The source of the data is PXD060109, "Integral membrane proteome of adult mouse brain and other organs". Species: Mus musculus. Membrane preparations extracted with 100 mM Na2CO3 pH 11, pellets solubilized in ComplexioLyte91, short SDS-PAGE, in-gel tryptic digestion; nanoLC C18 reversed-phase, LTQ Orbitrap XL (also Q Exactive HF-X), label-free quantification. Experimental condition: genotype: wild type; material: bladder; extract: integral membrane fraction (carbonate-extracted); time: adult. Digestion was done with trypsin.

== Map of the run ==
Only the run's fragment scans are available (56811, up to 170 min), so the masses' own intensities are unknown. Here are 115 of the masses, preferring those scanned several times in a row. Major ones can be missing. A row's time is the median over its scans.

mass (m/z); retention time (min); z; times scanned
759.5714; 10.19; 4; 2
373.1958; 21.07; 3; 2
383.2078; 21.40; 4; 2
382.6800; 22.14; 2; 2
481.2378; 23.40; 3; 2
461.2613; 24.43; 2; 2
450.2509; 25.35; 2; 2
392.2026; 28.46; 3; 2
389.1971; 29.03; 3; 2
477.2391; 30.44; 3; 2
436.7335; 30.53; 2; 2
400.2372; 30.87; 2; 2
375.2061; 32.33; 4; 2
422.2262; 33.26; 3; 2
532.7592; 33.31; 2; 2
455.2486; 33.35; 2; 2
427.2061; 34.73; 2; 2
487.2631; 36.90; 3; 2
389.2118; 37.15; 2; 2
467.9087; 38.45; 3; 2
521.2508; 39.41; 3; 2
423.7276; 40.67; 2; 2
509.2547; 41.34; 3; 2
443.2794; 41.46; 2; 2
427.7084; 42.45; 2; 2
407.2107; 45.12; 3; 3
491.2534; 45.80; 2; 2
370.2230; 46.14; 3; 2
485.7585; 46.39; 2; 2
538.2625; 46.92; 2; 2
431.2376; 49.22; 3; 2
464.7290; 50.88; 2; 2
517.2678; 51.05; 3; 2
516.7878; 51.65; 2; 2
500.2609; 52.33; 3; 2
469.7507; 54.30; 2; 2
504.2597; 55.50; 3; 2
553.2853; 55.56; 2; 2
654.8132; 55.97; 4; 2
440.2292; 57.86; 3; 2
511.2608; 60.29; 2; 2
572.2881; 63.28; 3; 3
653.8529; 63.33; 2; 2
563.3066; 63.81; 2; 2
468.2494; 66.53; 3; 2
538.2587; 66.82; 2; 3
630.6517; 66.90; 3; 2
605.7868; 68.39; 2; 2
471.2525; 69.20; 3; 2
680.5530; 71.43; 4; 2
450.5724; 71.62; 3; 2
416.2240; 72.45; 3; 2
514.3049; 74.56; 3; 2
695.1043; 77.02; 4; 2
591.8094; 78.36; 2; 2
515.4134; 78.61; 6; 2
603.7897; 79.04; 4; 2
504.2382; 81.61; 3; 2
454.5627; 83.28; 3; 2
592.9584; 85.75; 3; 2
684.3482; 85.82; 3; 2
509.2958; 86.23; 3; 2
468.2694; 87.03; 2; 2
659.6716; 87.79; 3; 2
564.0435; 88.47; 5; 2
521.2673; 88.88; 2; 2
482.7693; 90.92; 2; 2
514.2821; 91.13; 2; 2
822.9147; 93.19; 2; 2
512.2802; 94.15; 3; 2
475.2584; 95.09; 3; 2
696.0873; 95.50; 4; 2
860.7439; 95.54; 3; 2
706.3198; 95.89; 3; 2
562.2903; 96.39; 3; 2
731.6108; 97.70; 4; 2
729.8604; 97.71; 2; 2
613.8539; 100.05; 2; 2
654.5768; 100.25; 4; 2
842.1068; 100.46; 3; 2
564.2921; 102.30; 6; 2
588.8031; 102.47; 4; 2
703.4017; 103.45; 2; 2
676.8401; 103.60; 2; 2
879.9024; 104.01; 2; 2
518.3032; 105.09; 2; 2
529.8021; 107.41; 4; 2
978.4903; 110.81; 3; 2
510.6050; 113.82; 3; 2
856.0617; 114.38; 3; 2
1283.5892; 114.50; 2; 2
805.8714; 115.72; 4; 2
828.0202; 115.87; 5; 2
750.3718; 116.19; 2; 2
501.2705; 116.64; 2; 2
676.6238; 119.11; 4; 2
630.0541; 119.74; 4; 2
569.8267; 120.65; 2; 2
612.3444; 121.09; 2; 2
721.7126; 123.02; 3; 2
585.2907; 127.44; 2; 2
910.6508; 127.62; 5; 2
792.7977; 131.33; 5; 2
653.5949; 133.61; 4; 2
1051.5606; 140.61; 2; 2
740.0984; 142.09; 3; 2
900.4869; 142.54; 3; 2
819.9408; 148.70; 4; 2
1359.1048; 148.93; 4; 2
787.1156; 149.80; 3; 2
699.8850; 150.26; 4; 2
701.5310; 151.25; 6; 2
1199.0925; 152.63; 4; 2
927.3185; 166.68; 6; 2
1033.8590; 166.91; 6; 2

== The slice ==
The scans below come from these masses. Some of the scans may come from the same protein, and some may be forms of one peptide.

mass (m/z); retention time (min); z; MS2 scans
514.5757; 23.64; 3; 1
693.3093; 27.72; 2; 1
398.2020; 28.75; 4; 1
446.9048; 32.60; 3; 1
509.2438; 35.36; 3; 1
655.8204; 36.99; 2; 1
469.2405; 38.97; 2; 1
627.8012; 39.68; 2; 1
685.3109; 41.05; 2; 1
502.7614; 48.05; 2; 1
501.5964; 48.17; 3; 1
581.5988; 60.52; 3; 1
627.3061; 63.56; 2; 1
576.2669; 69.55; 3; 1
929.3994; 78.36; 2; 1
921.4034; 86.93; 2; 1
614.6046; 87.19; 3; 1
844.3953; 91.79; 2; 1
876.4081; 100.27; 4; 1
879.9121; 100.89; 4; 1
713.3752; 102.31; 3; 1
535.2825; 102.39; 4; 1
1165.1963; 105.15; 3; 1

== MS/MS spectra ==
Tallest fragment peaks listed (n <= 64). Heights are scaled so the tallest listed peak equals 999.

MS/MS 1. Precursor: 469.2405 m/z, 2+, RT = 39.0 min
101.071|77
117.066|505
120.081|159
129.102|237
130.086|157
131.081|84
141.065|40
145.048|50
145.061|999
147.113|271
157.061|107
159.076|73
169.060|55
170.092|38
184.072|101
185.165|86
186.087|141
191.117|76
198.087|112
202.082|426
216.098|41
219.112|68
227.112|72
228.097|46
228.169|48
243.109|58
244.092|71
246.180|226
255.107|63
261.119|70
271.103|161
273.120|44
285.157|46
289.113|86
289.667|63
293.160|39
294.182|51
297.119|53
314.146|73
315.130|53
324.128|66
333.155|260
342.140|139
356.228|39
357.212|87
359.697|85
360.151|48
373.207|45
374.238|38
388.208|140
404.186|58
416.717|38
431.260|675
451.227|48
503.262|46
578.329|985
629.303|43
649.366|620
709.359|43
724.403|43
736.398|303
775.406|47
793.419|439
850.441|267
Annotated peaks: 147.113: y1 +K | 246.180: y2 +V | 374.238: y3 +Q | 431.260: y4 +G | 578.329: y5 +F | 289.667: y5++ | 649.366: y6 +A | 736.398: y7 +S | 793.419: y8 +G | 850.441: y9 +G | 145.061: b2 +SG | 202.082: b3 +G | 289.113: b4 +S | 360.151: b5 +A | 129.102: y1-H2O | 130.086: y1-NH3 | 228.169: y2-H2O | 356.228: y3-H2O | 357.212: y3-NH3 | 359.697: y7-H2O++ | 775.406: y8-H2O | 388.208: y8-H2O++ | 416.717: y9-H2O++ | 184.072: b3-H2O | 271.103: b4-H2O | 342.140: b5-H2O | 117.066: a2 | 261.119: a4 | 131.081: int(SA-CO) | 141.065: int(SA-H2O) | 159.076: int(SA) | 186.087: int(GQ) | 191.117: int(AF-CO) | 198.087: int(GSA-H2O) | 216.098: int(GSA) | 219.112: int(AF) | 273.120: int(GGSA) | 285.157: int(GQV) | 333.155: int(FGQ) | 101.071: immonium Q | 120.081: immonium F
First choice: SGGSAFGQVK
Match confidence: near certain

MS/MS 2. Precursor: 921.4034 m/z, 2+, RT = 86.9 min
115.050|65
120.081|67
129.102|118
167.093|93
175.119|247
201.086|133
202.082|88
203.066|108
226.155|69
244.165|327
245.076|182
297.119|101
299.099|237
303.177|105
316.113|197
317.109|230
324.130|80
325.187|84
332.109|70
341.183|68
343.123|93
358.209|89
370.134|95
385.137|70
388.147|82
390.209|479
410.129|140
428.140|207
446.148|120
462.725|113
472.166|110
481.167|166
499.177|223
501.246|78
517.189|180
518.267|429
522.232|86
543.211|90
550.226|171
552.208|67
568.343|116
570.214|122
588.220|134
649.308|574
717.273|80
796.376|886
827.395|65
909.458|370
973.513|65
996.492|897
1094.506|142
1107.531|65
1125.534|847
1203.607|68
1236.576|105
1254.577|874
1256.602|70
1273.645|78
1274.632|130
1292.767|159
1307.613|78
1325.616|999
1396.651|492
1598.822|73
Annotated peaks: 175.119: y1 +R | 303.177: y2 +Q | 390.209: y3 +S | 518.267: y4 +Q | 649.308: y5 +M | 796.376: y6 +F | 909.458: y7 +L | 996.492: y8 +S | 1125.534: y9 +E | 1254.577: y10 +E | 1325.616: y11 +A | 1396.651: y12 +A | 115.050: b2 +GG | 202.082: b3 +S | 317.109: b4 +D | 446.148: b5 +E | 517.189: b6 +A | 588.220: b7 +A | 717.273: b8 +E | 1107.531: y9-H2O | 1236.576: y10-H2O | 1307.613: y11-H2O | 299.099: b4-H2O | 428.140: b5-H2O | 499.177: b6-H2O | 570.214: b7-H2O | 201.086: int(EA) | 203.066: int(SD) | 245.076: int(DE) | 316.113: int(DEA) | 332.109: int(SDE) | 120.081: immonium F
First choice: GGSDEAAEESLFMQSQR
Match confidence: near certain

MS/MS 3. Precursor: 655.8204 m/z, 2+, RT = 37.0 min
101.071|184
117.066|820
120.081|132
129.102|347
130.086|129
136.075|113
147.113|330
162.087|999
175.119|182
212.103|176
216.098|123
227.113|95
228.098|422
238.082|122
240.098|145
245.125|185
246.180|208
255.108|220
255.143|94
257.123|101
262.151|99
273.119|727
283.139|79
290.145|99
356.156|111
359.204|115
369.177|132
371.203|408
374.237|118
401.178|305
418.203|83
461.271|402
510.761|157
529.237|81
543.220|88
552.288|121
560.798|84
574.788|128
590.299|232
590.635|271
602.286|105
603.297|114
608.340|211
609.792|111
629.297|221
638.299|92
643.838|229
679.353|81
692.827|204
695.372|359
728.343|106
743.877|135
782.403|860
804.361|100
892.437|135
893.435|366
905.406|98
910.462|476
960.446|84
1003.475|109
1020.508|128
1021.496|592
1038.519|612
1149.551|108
Annotated peaks: 147.113: y1 +K | 246.180: y2 +V | 374.237: y3 +Q | 461.271: y4 +S | 608.340: y5 +F | 695.372: y6 +S | 782.403: y7 +S | 910.462: y8 +Q | 1038.519: y9 +Q | 273.119: b2 +(+57.02)-SQ | 401.178: b3 +Q | 529.237: b4 +Q | 129.102: y1-H2O | 130.086: y1-NH3 | 893.435: y8-NH3 | 1020.508: y9-H2O | 1021.496: y9-NH3 | 510.761: y9-H2O++ | 1149.551: y10-NH3 | 574.788: y10-H2O++ | 255.108: b2-H2O | 117.066: a1 | 245.125: a2 | 216.098: int(QS) | 257.123: int(QQ) | 101.071: immonium Q | 120.081: immonium F
First choice: (+57.02)-SQQQSSFSQVK
Match confidence: likely

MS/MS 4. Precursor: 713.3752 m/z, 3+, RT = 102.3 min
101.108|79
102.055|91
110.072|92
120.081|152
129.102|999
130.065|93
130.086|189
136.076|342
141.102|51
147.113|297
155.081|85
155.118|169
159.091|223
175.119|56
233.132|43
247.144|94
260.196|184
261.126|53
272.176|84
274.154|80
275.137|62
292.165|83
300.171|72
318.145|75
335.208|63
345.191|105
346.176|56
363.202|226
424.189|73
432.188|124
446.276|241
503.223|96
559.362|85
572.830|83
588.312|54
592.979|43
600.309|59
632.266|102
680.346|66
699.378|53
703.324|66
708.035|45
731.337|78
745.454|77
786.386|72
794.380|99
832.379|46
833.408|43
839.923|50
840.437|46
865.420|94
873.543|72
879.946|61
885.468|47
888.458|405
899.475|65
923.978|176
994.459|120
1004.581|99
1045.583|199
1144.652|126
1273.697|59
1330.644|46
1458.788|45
Annotated peaks: 147.113: y1 +K | 260.196: y2 +L | 446.276: y3 +W | 559.362: y4 +I | 873.543: y6 +KW | 1045.583: y8 +GD | 1144.652: y9 +V | 572.830: y9++ | 1273.697: y10 +E | 1458.788: y12 +NA | 839.923: y14++ +GY | 888.458: y15++ +P | 923.978: y16++ +A | 292.165: b2 +KY | 363.202: b3 +A | 680.346: b6 +PGY | 794.380: b7 +N | 865.420: b8 +A | 994.459: b9 +E | 129.102: y1-H2O | 130.086: y1-NH3 | 879.946: y15-NH3++ | 274.154: b2-H2O | 275.137: b2-NH3 | 345.191: b3-H2O | 346.176: b3-NH3 | 101.108: a1 | 335.208: a3 | 155.081: int(PG) | 272.176: int(WI-CO) | 300.171: int(WI) | 318.145: int(PGY) | 432.188: int(PGYN) | 503.223: int(PGYNA) | 632.266: int(PGYNAE) | 102.055: immonium E | 136.076: immonium Y | 159.091: immonium W
First choice: KYAPGYNAEVGDKWIWLK
Match confidence: near certain

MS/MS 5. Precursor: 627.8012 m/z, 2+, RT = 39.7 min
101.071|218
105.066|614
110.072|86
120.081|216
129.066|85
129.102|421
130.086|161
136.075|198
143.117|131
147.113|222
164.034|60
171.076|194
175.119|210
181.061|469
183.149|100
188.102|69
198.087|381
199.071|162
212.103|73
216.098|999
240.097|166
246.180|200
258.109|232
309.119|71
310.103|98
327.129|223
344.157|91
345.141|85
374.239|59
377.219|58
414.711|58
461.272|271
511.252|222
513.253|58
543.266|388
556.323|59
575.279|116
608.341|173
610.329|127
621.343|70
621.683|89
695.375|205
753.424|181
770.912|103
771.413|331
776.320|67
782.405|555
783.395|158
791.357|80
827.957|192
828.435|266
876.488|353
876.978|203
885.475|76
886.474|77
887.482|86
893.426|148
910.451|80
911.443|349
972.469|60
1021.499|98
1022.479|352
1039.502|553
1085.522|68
Annotated peaks: 147.113: y1 +K | 246.180: y2 +V | 374.239: y3 +Q | 461.272: y4 +S | 608.341: y5 +F | 695.375: y6 +S | 782.405: y7 +S | 911.443: y8 +Q(+0.98) | 1039.502: y9 +Q | 216.098: b2 +SQ | 344.157: b3 +Q | 129.102: y1-H2O | 130.086: y1-NH3 | 1021.499: y9-H2O | 1022.479: y9-NH3 | 511.252: y9-H2O++ | 575.279: y10-H2O++ | 198.087: b2-H2O | 199.071: b2-NH3 | 327.129: b3-NH3 | 776.320: b7-H2O | 188.102: a2 | 258.109: int(QQ(+0.98)) | 345.141: int(QQ(+0.98)S) | 101.071: immonium Q | 120.081: immonium F
First choice: SQQQ(+0.98)SSFSQVK
Match confidence: likely
Alternative assignments: SQQ(+0.98)QSSFSQVK [long shot]

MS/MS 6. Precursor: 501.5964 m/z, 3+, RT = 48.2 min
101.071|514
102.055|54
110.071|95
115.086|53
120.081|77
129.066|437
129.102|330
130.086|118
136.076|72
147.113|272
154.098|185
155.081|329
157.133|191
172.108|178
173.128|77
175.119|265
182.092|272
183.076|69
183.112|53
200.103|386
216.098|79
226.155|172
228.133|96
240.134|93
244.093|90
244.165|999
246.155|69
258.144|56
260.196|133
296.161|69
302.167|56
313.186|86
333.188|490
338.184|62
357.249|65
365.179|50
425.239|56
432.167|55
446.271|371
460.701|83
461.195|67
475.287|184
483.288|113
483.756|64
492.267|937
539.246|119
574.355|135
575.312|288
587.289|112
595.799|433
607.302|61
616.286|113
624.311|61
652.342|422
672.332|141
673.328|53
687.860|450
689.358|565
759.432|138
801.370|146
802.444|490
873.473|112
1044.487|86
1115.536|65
Annotated peaks: 147.113: y1 +K | 260.196: y2 +L | 475.287: y4 +SQ | 574.355: y5 +V | 759.432: y7 +GQ | 595.799: y10++ +C(+57.02)RN(+0.98) | 652.342: y11++ +L | 687.860: y12++ +A | 129.066: b2 +GA | 200.103: b3 +A | 313.186: b4 +L | 801.370: b8 | 129.102: y1-H2O | 130.086: y1-NH3 | 587.289: y10-NH3++ | 182.092: b3-H2O | 101.071: a2 | 172.108: a3 | 432.167: int(C(+57.02)RN(+0.98))
First choice: GAALC(+57.02)RN(+0.98)GQVSQLK
Match confidence: near certain

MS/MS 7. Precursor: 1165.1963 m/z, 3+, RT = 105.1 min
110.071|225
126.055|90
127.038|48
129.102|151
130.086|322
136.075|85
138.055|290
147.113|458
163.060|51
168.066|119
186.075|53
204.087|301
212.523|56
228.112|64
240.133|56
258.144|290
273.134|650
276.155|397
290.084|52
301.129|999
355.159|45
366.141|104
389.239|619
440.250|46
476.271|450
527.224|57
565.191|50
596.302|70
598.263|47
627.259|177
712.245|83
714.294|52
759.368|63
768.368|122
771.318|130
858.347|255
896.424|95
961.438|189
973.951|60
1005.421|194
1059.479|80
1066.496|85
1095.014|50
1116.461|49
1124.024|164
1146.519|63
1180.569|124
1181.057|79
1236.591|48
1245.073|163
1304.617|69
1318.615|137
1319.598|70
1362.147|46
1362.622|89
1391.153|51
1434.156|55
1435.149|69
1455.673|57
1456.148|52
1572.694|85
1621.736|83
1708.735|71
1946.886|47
Annotated peaks: 147.113: y1 +K | 276.155: y2 +E | 389.239: y3 +L | 476.271: y4 +S | 627.259: y5 +C(+47.98) | 714.294: y6 +S | 771.318: y7 +G | 858.347: y8 +S | 1005.421: y9 +F | 1572.694: y14 | 301.129: b2 +HY | 527.224: b4 +PE | 598.263: b5 +A | 768.368: b7 +GI | 896.424: b8 +Q | 1059.479: b9 +Y | 1146.519: b10 +S | 1708.735: b16 | 961.438: b18++ +GR | 1066.496: b20++ +PL | 1124.024: b21++ +D | 1180.569: b22++ +I | 1245.073: b23++ +E | 1318.615: b24++ +F | 1362.147: b25++ +S | 1434.156: b27++ +GS | 129.102: y1-H2O | 130.086: y1-NH3 | 258.144: y2-H2O | 1116.461: y10-H2O | 273.134: a2 | 355.159: int(PEAG) | 596.302: int(PEAGIQ) | 110.071: immonium H | 136.075: immonium Y
First choice: HYPEAGIQYSSTTTGDGRPLDIEFSGSC(+47.98)SLEK
Match confidence: very likely

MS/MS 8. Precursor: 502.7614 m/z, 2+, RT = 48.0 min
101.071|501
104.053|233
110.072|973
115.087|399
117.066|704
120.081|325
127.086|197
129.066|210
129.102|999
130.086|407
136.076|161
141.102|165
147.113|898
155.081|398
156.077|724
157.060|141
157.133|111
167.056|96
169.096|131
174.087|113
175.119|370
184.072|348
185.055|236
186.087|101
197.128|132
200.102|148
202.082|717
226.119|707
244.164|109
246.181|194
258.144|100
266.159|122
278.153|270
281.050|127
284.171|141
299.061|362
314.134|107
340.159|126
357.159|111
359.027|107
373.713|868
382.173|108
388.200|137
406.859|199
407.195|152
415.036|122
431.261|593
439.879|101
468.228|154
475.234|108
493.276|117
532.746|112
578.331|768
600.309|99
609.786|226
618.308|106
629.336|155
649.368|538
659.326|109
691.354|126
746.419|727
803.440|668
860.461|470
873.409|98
Annotated peaks: 147.113: y1 +K | 246.181: y2 +V | 431.261: y4 +GQ | 578.331: y5 +F | 649.368: y6 +A | 746.419: y7 +P | 373.713: y7++ | 803.440: y8 +G | 860.461: y9 +G | 202.082: b2 +(+57.02)-SG | 129.102: y1-H2O | 130.086: y1-NH3 | 184.072: b2-H2O | 117.066: a1 | 174.087: a2 | 127.086: int(GP-CO) | 141.102: int(PA-CO) | 155.081: int(GP) | 169.096: int(PA) | 186.087: int(GQ) | 226.119: int(GPA) | 600.309: int(PAFGQV) | 101.071: immonium Q | 120.081: immonium F
First choice: (+57.02)-SGGPAFGQVK
Match confidence: very likely

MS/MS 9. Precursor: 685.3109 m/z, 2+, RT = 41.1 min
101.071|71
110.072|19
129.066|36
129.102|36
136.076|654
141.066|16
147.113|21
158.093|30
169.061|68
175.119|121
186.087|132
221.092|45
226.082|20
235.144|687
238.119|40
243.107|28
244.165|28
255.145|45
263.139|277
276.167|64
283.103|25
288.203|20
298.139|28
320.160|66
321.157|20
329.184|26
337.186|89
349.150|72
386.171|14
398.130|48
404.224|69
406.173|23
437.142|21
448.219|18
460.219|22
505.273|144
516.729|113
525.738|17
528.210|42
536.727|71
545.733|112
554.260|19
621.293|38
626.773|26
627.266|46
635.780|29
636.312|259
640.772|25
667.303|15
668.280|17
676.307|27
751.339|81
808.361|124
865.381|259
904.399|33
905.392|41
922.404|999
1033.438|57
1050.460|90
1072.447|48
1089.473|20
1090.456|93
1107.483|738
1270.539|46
Annotated peaks: 175.119: y1 +R | 276.167: y2 +T | 404.224: y3 +Q | 505.273: y4 +T | 636.312: y5 +M | 751.339: y6 +D | 808.361: y7 +G | 865.381: y8 +G | 922.404: y9 +G | 1050.460: y10 +Q | 525.738: y10++ | 1107.483: y11 +G | 1270.539: y12 +Y | 635.780: y12++ | 263.139: b2 +VY | 320.160: b3 +G | 448.219: b4 +Q | 158.093: y1-NH3 | 904.399: y9-H2O | 1033.438: y10-NH3 | 516.729: y10-H2O++ | 1089.473: y11-H2O | 1090.456: y11-NH3 | 545.733: y11-NH3++ | 626.773: y12-H2O++ | 627.266: y12-NH3++ | 235.144: a2 | 676.307: parent-H2O++ | 186.087: int(GQ) | 221.092: int(YG) | 243.107: int(GQG) | 349.150: int(YGQ) | 406.173: int(YGQG) | 101.071: immonium Q | 136.076: immonium Y
First choice: VYGQGGGDMTQTR
Match confidence: near certain

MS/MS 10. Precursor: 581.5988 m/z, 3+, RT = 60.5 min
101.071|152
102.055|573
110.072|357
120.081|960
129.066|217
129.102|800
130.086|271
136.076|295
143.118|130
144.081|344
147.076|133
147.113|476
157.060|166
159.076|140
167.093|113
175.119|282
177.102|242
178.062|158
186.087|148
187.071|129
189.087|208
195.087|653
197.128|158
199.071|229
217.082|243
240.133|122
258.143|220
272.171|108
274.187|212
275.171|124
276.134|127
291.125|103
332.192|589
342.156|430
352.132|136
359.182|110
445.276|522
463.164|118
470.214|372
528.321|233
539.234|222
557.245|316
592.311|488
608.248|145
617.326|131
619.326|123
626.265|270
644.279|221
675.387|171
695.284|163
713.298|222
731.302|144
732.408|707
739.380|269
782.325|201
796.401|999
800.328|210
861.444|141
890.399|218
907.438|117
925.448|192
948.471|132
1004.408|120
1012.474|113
Annotated peaks: 147.113: y1 +K | 275.171: y2 +Q | 332.192: y3 +G | 445.276: y4 +L | 592.311: y5 +M(+15.99) | 739.380: y6 +F | 796.401: y7 +G | 925.448: y8 +E | 1012.474: y9 +S | 195.087: b2 +GH | 342.156: b3 +F | 470.214: b4 +Q | 557.245: b5 +S | 644.279: b6 +S | 1004.408: b10 | 129.102: y1-H2O | 130.086: y1-NH3 | 258.143: y2-NH3 | 732.408: y7-CH4SO | 861.444: y8-CH4SO | 907.438: y8-H2O | 948.471: y9-CH4SO | 539.234: b5-H2O | 626.265: b6-H2O | 713.298: b7-H2O | 800.328: b8-H2O | 167.093: a2 | 159.076: int(EG-CO) | 186.087: int(GQ) | 187.071: int(EG) | 189.087: int(SE-CO) | 199.071: int(SE-H2O) | 217.082: int(SE) | 276.134: int(FQ) | 352.132: int(GFM(+15.99)) | 101.071: immonium Q | 102.055: immonium E | 110.072: immonium H | 120.081: immonium F
First choice: GHFQSSSSEGFM(+15.99)LGQK
Match confidence: near certain

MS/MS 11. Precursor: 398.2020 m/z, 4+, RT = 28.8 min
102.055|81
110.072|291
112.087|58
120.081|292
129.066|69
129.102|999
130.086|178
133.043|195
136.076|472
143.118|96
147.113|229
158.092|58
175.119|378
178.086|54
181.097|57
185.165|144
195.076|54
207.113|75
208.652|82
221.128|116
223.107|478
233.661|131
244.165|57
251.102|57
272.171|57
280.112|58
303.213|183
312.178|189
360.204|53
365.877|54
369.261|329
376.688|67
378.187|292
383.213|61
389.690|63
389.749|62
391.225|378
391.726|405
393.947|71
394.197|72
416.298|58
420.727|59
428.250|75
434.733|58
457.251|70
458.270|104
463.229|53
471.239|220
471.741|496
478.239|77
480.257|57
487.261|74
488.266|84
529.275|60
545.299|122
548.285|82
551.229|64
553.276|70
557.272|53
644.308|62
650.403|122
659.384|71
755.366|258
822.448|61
Annotated peaks: 175.119: y1 +R | 303.213: y2 +K | 416.298: y3 +I | 208.652: y3++ | 659.384: y5 +NE | 822.448: y6 +Y | 480.257: y7++ +H | 158.092: y1-NH3 | 471.741: y7-NH3++ | 120.081: b2-H2O++ | 393.947: parent-NH3++++ | 102.055: immonium E | 110.072: immonium H | 112.087: immonium R-NH3 | 133.043: immonium C(cam) | 136.076: immonium Y | 394.197: parent-NH3++++ isotope
First choice: KQC(+57.02)VDHYNEIKR
Match confidence: near certain

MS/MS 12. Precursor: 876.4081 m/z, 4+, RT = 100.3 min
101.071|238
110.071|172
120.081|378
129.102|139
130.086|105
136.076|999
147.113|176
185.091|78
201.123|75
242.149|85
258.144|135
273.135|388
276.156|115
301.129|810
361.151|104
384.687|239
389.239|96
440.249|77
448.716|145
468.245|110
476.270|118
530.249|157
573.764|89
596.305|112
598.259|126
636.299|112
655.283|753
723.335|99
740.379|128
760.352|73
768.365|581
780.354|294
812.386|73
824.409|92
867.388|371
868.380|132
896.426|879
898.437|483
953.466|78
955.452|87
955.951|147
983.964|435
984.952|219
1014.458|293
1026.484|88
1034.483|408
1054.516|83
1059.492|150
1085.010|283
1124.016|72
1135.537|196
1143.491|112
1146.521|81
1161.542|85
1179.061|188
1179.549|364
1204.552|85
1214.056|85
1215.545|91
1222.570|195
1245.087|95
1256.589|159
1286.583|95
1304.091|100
Compared with scan 7, this peptide measures about 9.04 Da heavier. The peaks in common include that scan's b9, b10, b21++, b23++, y1, y2, y3 and y4. Shifted by that mass: scan 7's y5 to 636.299, y6 to 723.335, y7 to 780.354, y8 to 867.388, y9 to 1014.458.
Annotated peaks: 147.113: y1 +K | 276.156: y2 +E | 389.239: y3 +L | 476.270: y4 +S | 636.299: y5 +C(+57.02) | 723.335: y6 +S | 780.354: y7 +G | 867.388: y8 +S | 1014.458: y9 +F | 1143.491: y10 +E | 1256.589: y11 +I | 955.452: y17++ | 983.964: y18++ +G | 1034.483: y19++ +T | 1085.010: y20++ +T | 1135.537: y21++ +T | 1179.061: y22++ +S | 1222.570: y23++ +S | 1304.091: y24++ +Y | 301.129: b2 +HY | 598.259: b5 +PEA | 655.283: b6 +G | 768.365: b7 +I | 384.687: b7++ | 896.426: b8 +Q | 448.716: b8++ | 1059.492: b9 +Y | 530.249: b9++ | 1146.521: b10 +S | 573.764: b10++ | 1124.016: b21++ | 1245.087: b23++ +IE | 129.102: y1-H2O | 130.086: y1-NH3 | 258.144: y2-H2O | 1214.056: y23-NH3++ | 1215.545: b11-H2O | 273.135: a2 | 201.123: int(SL) | 242.149: int(IQ) | 361.151: int(C(+57.02)SL) | 468.245: int(PEAGI) | 596.305: int(PEAGIQ) | 101.071: immonium Q | 110.071: immonium H | 120.081: immonium F | 136.076: immonium Y | 955.951: y17++ isotope
First choice: HYPEAGIQYSSTTTGDGRPLDIEFSGSC(+57.02)SLEK
Match confidence: near certain

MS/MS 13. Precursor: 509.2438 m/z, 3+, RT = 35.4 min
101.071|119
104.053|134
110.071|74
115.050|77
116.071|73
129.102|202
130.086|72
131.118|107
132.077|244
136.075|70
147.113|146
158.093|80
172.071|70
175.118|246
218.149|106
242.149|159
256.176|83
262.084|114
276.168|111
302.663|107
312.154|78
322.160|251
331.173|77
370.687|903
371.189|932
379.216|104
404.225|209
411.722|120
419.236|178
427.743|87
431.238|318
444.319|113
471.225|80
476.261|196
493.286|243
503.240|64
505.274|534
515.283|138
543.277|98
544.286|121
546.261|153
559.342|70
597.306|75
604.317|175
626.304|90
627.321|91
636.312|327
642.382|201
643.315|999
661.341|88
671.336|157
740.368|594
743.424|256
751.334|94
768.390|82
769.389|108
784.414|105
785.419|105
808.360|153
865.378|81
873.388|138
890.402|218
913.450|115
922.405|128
Relative to scan 9, the neutral mass is about 156.10 Da heavier. The peaks in common include that scan's y2, y3, y4, y5, y6, y7, y8 and y9. Moved by the same mass: scan 9's b2 to 419.236 (b3 here), b3 to 476.261 (b4 here), b4 to 604.317 (b5 here).
Annotated peaks: 175.118: y1 +R | 276.168: y2 +T | 404.225: y3 +Q | 505.274: y4 +T | 636.312: y5 +M | 751.334: y6 +D | 808.360: y7 +G | 865.378: y8 +G | 922.405: y9 +G | 256.176: b2 +RV | 419.236: b3 +Y | 476.261: b4 +G | 604.317: b5 +Q | 302.663: b5++ | 661.341: b6 +G | 331.173: b6++ | 890.402: b9 +GGD | 158.093: y1-NH3 | 873.388: b9-NH3 | 503.240: parent-H2O+++ | 172.071: int(GGG) | 101.071: immonium Q | 104.053: immonium M | 136.075: immonium Y
First choice: RVYGQGGGDMTQTR
Match confidence: near certain

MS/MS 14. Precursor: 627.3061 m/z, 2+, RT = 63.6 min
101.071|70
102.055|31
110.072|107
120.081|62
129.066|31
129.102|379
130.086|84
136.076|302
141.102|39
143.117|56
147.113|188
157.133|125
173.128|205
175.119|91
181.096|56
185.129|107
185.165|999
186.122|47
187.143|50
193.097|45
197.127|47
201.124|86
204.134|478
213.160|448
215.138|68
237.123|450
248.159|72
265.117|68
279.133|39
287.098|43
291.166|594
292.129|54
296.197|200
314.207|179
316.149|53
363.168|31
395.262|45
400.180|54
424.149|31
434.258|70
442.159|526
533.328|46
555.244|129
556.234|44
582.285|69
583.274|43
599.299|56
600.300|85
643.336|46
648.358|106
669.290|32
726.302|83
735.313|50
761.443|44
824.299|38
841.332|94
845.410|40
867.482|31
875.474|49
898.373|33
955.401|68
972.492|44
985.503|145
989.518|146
Annotated peaks: 147.113: y1 +K | 204.134: y2 +G | 291.166: y3 +S | 442.159: y4 +C(+47.98) | 555.244: y5 +I | 669.290: y6 +N | 726.302: y7 +G | 841.332: y8 +D | 213.160: b2 +VI | 314.207: b3 +T | 129.102: y1-H2O | 130.086: y1-NH3 | 186.122: y2-H2O | 424.149: y4-H2O | 296.197: b3-H2O | 395.262: b4-H2O | 185.165: a2 | 173.128: int(TV-CO) | 187.143: int(IT-CO) | 197.127: int(IT-H2O) | 201.124: int(TV) | 215.138: int(IT) | 287.098: int(DGN) | 316.149: int(TVD) | 400.180: int(DGNI)
First choice: VITVDGNIC(+47.98)SGK
Match confidence: very likely

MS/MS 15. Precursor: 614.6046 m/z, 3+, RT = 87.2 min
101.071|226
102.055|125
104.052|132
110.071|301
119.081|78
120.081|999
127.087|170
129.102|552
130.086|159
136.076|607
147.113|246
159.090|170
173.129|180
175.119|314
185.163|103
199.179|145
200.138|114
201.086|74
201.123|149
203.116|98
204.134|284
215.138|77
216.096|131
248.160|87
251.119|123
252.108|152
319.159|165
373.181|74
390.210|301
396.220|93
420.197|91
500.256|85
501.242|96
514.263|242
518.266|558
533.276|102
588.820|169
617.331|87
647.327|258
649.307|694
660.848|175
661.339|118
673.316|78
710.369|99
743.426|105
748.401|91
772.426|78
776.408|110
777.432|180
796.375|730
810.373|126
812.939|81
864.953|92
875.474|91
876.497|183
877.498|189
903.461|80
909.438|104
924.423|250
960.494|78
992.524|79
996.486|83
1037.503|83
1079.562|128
The same neutral mass as scan 2, at another charge and at about the same time. Shared peaks include scan 2's y1, y3, y4, y5, y6 and y8.
Annotated peaks: 175.119: y1 +R | 390.210: y3 +SQ | 518.266: y4 +Q | 649.307: y5 +M | 796.375: y6 +F | 996.486: y8 +SL | 373.181: y3-NH3 | 500.256: y4-H2O | 501.242: y4-NH3 | 101.071: immonium Q | 102.055: immonium E | 104.052: immonium M | 120.081: immonium F
First choice: GGSDEAAEESLFMQSQR
Match confidence: very likely

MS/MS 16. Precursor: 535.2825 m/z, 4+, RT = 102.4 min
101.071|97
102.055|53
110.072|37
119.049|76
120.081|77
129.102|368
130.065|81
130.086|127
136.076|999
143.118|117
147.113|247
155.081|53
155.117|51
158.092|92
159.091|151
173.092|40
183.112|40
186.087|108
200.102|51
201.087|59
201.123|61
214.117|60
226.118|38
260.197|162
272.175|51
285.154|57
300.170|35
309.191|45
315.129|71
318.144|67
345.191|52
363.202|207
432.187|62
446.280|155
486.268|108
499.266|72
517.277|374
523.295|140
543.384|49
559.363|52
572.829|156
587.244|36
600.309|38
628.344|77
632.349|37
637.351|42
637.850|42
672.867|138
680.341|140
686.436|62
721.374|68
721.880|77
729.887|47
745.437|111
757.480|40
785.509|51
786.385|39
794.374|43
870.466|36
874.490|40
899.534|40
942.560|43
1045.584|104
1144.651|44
The same neutral mass as scan 4, at another charge and at about the same time. The peaks in common include that scan's b6, y1, y2, y3, y4, y8, y9 and y9++.
Annotated peaks: 147.113: y1 +K | 260.197: y2 +L | 446.280: y3 +W | 559.363: y4 +I | 745.437: y5 +W | 1045.584: y8 +GDK | 523.295: y8++ | 1144.651: y9 +V | 572.829: y9++ | 637.351: y10++ +E | 672.867: y11++ +A | 729.887: y12++ +N | 363.202: b3 +KYA | 517.277: b5 +PG | 680.341: b6 +Y | 129.102: y1-H2O | 130.086: y1-NH3 | 486.268: y7-NH3++ | 628.344: y10-H2O++ | 721.374: y12-NH3++ | 345.191: b3-H2O | 499.266: b5-H2O | 155.081: int(PG) | 158.092: int(NA-CO) | 173.092: int(AE-CO) | 186.087: int(NA) | 201.087: int(AE) | 226.118: int(APG) | 272.175: int(WI-CO) | 300.170: int(WI) | 315.129: int(NAE) | 318.144: int(PGY) | 432.187: int(PGYN) | 102.055: immonium E | 136.076: immonium Y | 159.091: immonium W | 637.850: y10++ isotope | 721.880: y12-NH3++ isotope
First choice: KYAPGYNAEVGDKWIWLK
Match confidence: near certain

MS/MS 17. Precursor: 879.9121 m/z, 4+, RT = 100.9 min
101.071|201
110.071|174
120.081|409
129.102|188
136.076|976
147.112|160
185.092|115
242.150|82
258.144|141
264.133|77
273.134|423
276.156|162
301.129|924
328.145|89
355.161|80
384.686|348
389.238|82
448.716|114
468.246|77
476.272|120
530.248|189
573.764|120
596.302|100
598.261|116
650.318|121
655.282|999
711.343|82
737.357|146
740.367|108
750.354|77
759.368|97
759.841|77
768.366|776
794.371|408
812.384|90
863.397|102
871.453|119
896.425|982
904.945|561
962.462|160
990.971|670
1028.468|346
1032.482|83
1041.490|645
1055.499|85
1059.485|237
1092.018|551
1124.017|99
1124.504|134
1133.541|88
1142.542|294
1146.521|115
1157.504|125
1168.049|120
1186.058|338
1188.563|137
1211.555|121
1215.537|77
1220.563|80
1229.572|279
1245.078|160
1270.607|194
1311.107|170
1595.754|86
Compared with scan 12, the neutral mass is about 14.02 Da heavier. Recurring here: that scan's b10, b10++, b21++, b23++, y1, y2, y3 and y4. Shifted by that mass: that scan's y5 to 650.318, y6 to 737.357, y7 to 794.371, y9 to 1028.468, y10 to 1157.504.
Annotated peaks: 147.112: y1 +K | 276.156: y2 +E | 389.238: y3 +L | 476.272: y4 +S | 650.318: y5 +C(+71.04) | 737.357: y6 +S | 794.371: y7 +G | 1028.468: y9 +FS | 1157.504: y10 +E | 1270.607: y11 +I | 1595.754: y14 +PLD | 904.945: y16++ +GR | 962.462: y17++ +D | 990.971: y18++ +G | 1041.490: y19++ +T | 1092.018: y20++ +T | 1142.542: y21++ +T | 1186.058: y22++ +S | 1229.572: y23++ +S | 1311.107: y24++ +Y | 301.129: b2 +HY | 598.261: b5 +PEA | 655.282: b6 +G | 328.145: b6++ | 768.366: b7 +I | 384.686: b7++ | 896.425: b8 +Q | 448.716: b8++ | 1059.485: b9 +Y | 530.248: b9++ | 1146.521: b10 +S | 573.764: b10++ | 711.343: b20+++ | 1124.017: b21++ +D | 1245.078: b23++ +IE | 129.102: y1-H2O | 258.144: y2-H2O | 863.397: y8-H2O | 1032.482: y19-H2O++ | 1133.541: y21-H2O++ | 1220.563: y23-H2O++ | 750.354: b7-H2O | 1215.537: b11-H2O | 759.841: b14-H2O++ | 273.134: a2 | 740.367: a7 | 242.150: int(IQ) | 355.161: int(PEAG) | 468.246: int(PEAGI) | 596.302: int(PEAGIQ) | 101.071: immonium Q | 110.071: immonium H | 120.081: immonium F | 136.076: immonium Y
First choice: HYPEAGIQYSSTTTGDGRPLDIEFSGSC(+71.04)SLEK
Match confidence: very likely

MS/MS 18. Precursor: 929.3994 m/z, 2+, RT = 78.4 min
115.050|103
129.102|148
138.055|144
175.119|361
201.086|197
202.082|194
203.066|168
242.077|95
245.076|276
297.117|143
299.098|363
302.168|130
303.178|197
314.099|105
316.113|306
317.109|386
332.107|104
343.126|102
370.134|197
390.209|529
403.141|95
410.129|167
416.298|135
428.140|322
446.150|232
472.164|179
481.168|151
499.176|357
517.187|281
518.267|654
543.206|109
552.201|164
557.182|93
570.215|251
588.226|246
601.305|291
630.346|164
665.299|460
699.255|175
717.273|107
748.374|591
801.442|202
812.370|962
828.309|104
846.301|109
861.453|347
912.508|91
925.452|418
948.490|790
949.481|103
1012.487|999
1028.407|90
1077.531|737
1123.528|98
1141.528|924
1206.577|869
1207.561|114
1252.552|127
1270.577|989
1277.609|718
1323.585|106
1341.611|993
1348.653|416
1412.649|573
Relative to scan 2, the neutral mass is about 15.99 Da heavier. The peaks in common include scan 2's b5, b6, b7, b8, y1, y2, y3 and y4. Moved by the same mass: that scan's y5 to 665.299, y6 to 812.370, y7 to 925.452, y8 to 1012.487, y9 to 1141.528.
Annotated peaks: 175.119: y1 +R | 303.178: y2 +Q | 390.209: y3 +S | 518.267: y4 +Q | 665.299: y5 +M(+15.99) | 812.370: y6 +F | 925.452: y7 +L | 1012.487: y8 +S | 1141.528: y9 +E | 1270.577: y10 +E | 1341.611: y11 +A | 1412.649: y12 +A | 115.050: b2 +GG | 202.082: b3 +S | 317.109: b4 +D | 446.150: b5 +E | 517.187: b6 +A | 588.226: b7 +A | 717.273: b8 +E | 846.301: b9 +E | 601.305: y5-CH4SO | 748.374: y6-CH4SO | 861.453: y7-CH4SO | 948.490: y8-CH4SO | 1077.531: y9-CH4SO | 1123.528: y9-H2O | 1206.577: y10-CH4SO | 1252.552: y10-H2O | 1277.609: y11-CH4SO | 1323.585: y11-H2O | 1348.653: y12-CH4SO | 299.098: b4-H2O | 428.140: b5-H2O | 499.176: b6-H2O | 570.215: b7-H2O | 699.255: b8-H2O | 828.309: b9-H2O | 1028.407: b11-H2O | 201.086: int(EA) | 203.066: int(SD) | 245.076: int(DE) | 314.099: int(SDE-H2O) | 316.113: int(DEA) | 332.107: int(SDE)
First choice: GGSDEAAEESLFM(+15.99)QSQR
Match confidence: near certain

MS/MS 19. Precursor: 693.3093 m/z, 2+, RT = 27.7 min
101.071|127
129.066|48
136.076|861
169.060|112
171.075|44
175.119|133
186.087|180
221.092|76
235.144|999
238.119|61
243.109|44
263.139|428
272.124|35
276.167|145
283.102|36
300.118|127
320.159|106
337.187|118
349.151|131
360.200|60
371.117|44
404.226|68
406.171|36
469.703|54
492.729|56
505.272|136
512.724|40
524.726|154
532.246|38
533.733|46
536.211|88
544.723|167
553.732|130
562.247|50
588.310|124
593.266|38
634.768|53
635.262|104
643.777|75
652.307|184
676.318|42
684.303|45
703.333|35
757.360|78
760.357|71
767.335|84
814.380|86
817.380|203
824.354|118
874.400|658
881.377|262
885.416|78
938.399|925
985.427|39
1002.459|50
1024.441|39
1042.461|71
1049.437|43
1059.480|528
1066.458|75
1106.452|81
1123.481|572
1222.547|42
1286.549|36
Compared with scan 9, this peptide measures about 16.00 Da heavier. The peaks in common include that scan's b2, b3, y1, y2, y3 and y4. Moved by the same mass: that scan's y5 to 652.307, y6 to 767.335, y7 to 824.354, y8 to 881.377, y9 to 938.399.
Annotated peaks: 175.119: y1 +R | 276.167: y2 +T | 404.226: y3 +Q | 505.272: y4 +T | 652.307: y5 +M(+15.99) | 767.335: y6 +D | 824.354: y7 +G | 881.377: y8 +G | 938.399: y9 +G | 469.703: y9++ | 1066.458: y10 +Q | 533.733: y10++ | 1123.481: y11 +G | 562.247: y11++ | 1286.549: y12 +Y | 643.777: y12++ | 263.139: b2 +VY | 320.159: b3 +G | 588.310: y5-CH4SO | 703.333: y6-CH4SO | 760.357: y7-CH4SO | 817.380: y8-CH4SO | 874.400: y9-CH4SO | 1002.459: y10-CH4SO | 1049.437: y10-NH3 | 524.726: y10-H2O++ | 1059.480: y11-CH4SO | 1106.452: y11-NH3 | 553.732: y11-NH3++ | 1222.547: y12-CH4SO | 634.768: y12-H2O++ | 635.262: y12-NH3++ | 235.144: a2 | 684.303: parent-H2O++ | 186.087: int(GQ) | 221.092: int(YG) | 243.109: int(GQG) | 349.151: int(YGQ) | 406.171: int(YGQG) | 101.071: immonium Q | 136.076: immonium Y
First choice: VYGQGGGDM(+15.99)TQTR
Match confidence: near certain

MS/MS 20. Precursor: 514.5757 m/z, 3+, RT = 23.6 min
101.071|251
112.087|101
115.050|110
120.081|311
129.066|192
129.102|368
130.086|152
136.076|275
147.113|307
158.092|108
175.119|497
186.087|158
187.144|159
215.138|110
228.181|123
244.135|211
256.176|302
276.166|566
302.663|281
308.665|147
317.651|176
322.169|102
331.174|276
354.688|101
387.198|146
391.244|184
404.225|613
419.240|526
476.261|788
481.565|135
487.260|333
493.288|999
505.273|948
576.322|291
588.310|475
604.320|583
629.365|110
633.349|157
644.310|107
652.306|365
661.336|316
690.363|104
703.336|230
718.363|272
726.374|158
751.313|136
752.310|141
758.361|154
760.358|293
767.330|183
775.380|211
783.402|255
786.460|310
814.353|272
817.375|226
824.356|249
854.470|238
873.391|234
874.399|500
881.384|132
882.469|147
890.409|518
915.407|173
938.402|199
Relative to scan 13, this peptide measures about 16.00 Da heavier. Shared peaks include scan 13's b5++, b6, b6++, b9, y1, y2, y3 and y4. Shifted by that mass: that scan's y5 to 652.306, y6 to 767.330, y7 to 824.356, y8 to 881.384, y9 to 938.402.
Annotated peaks: 175.119: y1 +R | 276.166: y2 +T | 404.225: y3 +Q | 505.273: y4 +T | 652.306: y5 +M(+15.99) | 767.330: y6 +D | 824.356: y7 +G | 881.384: y8 +G | 938.402: y9 +G | 256.176: b2 +RV | 419.240: b3 +Y | 476.261: b4 +G | 604.320: b5 +Q | 302.663: b5++ | 661.336: b6 +G | 331.174: b6++ | 718.363: b7 +G | 775.380: b8 +G | 890.409: b9 +D | 158.092: y1-NH3 | 387.198: y3-NH3 | 487.260: y4-H2O | 244.135: y4-H2O++ | 588.310: y5-CH4SO | 317.651: y5-H2O++ | 703.336: y6-CH4SO | 760.358: y7-CH4SO | 817.375: y8-CH4SO | 874.399: y9-CH4SO | 120.081: b2-NH3++ | 644.310: b6-NH3 | 322.169: b6-H2O++ | 758.361: b8-NH3 | 873.391: b9-NH3 | 228.181: a2 | 391.244: a3 | 576.322: a5 | 633.349: a6 | 690.363: a7 | 115.050: int(GG) | 186.087: int(GQ) | 101.071: immonium Q | 112.087: immonium R-NH3 | 136.076: immonium Y
First choice: RVYGQGGGDM(+15.99)TQTR
Match confidence: near certain

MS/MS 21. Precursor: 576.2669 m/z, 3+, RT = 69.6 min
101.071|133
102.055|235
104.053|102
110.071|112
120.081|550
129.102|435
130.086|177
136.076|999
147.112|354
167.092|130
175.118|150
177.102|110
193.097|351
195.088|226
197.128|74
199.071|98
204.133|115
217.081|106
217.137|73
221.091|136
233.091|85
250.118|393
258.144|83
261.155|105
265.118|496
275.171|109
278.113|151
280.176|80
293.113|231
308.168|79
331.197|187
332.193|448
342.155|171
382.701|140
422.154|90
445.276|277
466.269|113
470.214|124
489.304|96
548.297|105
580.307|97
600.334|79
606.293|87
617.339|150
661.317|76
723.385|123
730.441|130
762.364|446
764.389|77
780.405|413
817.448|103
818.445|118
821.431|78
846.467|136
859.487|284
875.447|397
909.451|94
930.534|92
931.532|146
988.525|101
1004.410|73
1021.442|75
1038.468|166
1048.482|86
Against scan 10, this peptide measures about 16.00 Da lighter. Recurring here: scan 10's b2, b3, b4, b10, y1, y2, y3 and y4. Shifted by that mass: that scan's y6 to 723.385, y7 to 780.405, y8 to 909.451.
Annotated peaks: 147.112: y1 +K | 275.171: y2 +Q | 332.193: y3 +G | 445.276: y4 +L | 723.385: y6 +FM | 780.405: y7 +G | 909.451: y8 +E | 195.088: b2 +GH | 342.155: b3 +F | 470.214: b4 +Q | 1004.410: b10 | 129.102: y1-H2O | 130.086: y1-NH3 | 258.144: y2-NH3 | 167.092: a2 | 101.071: immonium Q | 102.055: immonium E | 104.053: immonium M | 110.071: immonium H | 120.081: immonium F
First choice: GHFQSSSSEGFMLGQK
Match confidence: near certain

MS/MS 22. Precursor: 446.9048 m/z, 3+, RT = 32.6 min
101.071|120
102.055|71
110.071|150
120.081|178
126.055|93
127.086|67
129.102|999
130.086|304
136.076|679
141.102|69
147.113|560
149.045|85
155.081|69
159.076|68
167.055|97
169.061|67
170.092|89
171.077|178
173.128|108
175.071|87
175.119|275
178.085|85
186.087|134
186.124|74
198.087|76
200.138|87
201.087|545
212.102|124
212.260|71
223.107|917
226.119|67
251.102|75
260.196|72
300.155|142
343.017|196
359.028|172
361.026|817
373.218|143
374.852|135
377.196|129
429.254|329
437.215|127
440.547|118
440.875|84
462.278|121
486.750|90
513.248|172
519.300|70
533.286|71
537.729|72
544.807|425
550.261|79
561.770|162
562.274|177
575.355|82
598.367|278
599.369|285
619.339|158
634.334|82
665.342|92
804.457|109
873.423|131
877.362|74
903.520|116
Annotated peaks: 147.113: y1 +K | 260.196: y2 +L | 619.339: y6 | 804.457: y7 +K(+57.02) | 903.520: y8 +V | 544.807: y10++ +GQ | 251.102: b2 +SY | 129.102: y1-H2O | 130.086: y1-NH3 | 223.107: a2 | 101.071: immonium Q | 136.076: immonium Y
First choice: SYGQVK(+57.02)SSGQLK
Match confidence: very likely

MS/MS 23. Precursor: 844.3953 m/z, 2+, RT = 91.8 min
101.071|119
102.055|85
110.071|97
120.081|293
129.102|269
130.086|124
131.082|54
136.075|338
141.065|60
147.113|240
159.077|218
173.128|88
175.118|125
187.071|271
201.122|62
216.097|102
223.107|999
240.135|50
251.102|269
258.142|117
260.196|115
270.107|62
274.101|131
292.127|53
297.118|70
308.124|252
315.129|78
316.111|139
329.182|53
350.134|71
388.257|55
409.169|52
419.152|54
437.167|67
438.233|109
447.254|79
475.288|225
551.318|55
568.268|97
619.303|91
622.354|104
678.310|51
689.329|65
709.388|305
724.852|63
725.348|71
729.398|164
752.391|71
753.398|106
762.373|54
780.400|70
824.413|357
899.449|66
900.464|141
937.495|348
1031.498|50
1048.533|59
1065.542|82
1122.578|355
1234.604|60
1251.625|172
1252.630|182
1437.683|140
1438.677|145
Annotated peaks: 147.113: y1 +K | 260.196: y2 +L | 388.257: y3 +Q | 475.288: y4 +S | 622.354: y5 +F | 709.388: y6 +S | 824.413: y7 +N(+0.98) | 937.495: y8 +L | 1122.578: y10 +GQ | 1251.625: y11 +E | 1437.683: y13 +GE | 251.102: b2 +SY | 308.124: b3 +G | 437.167: b4 +E | 129.102: y1-H2O | 130.086: y1-NH3 | 1048.533: y9-NH3 | 1234.604: y11-NH3 | 419.152: b4-H2O | 223.107: a2 | 409.169: a4 | 159.077: int(GE-CO) | 187.071: int(GE) | 216.097: int(SQ) | 297.118: int(EGQ-H2O) | 315.129: int(EGQ) | 316.111: int(GEE) | 329.182: int(SQL) | 350.134: int(YGE) | 101.071: immonium Q | 102.055: immonium E | 120.081: immonium F | 136.075: immonium Y | 1252.630: y11 isotope | 1438.677: y13 isotope
First choice: SYGEEGQLN(+0.98)SFSQLK
Match confidence: near certain

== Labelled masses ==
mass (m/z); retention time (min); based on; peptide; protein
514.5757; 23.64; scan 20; RVYGQGGGDM(+15.99)TQTR; Semenoclotin (Q62216)
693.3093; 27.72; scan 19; VYGQGGGDM(+15.99)TQTR; Semenoclotin (Q62216)
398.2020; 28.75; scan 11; KQC(+57.02)VDHYNEIKR; Ndufa10
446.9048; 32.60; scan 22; SYGQVK(+57.02)SSGQLK; Semenoclotin (Q62216)
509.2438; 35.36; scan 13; RVYGQGGGDMTQTR; Semenoclotin (Q62216)
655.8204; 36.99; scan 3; (+57.02)-SQQQSSFSQVK (uncertain); Semenoclotin (Q62216), if the peptide is right
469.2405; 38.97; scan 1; SGGSAFGQVK; Semenoclotin (Q62216)
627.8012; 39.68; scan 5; SQQQ(+0.98)SSFSQVK (site uncertain); Semenoclotin (Q62216)
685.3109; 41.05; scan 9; VYGQGGGDMTQTR; Semenoclotin (Q62216)
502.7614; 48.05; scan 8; (+57.02)-SGGPAFGQVK; Semenoclotin (Q62216)
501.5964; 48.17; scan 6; GAALC(+57.02)RN(+0.98)GQVSQLK; Semenoclotin (Q62216)
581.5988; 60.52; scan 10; GHFQSSSSEGFM(+15.99)LGQK; Semenoclotin (Q62216)
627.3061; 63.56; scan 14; VITVDGNIC(+47.98)SGK; Ndufa10
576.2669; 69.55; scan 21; GHFQSSSSEGFMLGQK; Semenoclotin (Q62216)
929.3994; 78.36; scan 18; GGSDEAAEESLFM(+15.99)QSQR; Semenoclotin (Q62216)
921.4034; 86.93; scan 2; GGSDEAAEESLFMQSQR; Semenoclotin (Q62216)
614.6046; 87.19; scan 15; GGSDEAAEESLFMQSQR; Semenoclotin (Q62216)
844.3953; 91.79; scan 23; SYGEEGQLN(+0.98)SFSQLK; Semenoclotin (Q62216)
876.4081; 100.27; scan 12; HYPEAGIQYSSTTTGDGRPLDIEFSGSC(+57.02)SLEK; Ndufa10
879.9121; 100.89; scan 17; HYPEAGIQYSSTTTGDGRPLDIEFSGSC(+71.04)SLEK; Ndufa10
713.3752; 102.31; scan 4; KYAPGYNAEVGDKWIWLK; Ndufa10
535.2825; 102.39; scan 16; KYAPGYNAEVGDKWIWLK; Ndufa10
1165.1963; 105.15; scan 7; HYPEAGIQYSSTTTGDGRPLDIEFSGSC(+47.98)SLEK; Ndufa10

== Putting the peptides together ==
- Scans 1, 2, 5, 6, 8, 9, 10, 13, 15, 18, 19, 20, 21, 22 and 23: 10 peptides of Semenoclotin (Q62216). These scans cover residues 29-44, 53-83, 93-106, 114-135, 155-164, 220-234 and 248-258 of its 375 residues. Scan 3 may belong here too.
- Scans 4, 7, 11, 12, 14, 16 and 17: 4 peptides of NADH dehydrogenase [ubiquinone] 1 alpha subcomplex subunit 10, mitochondrial (Ndufa10, Q99LC3). These scans cover residues 59-70, 85-116, 181-192 and 338-355 of its 355 residues.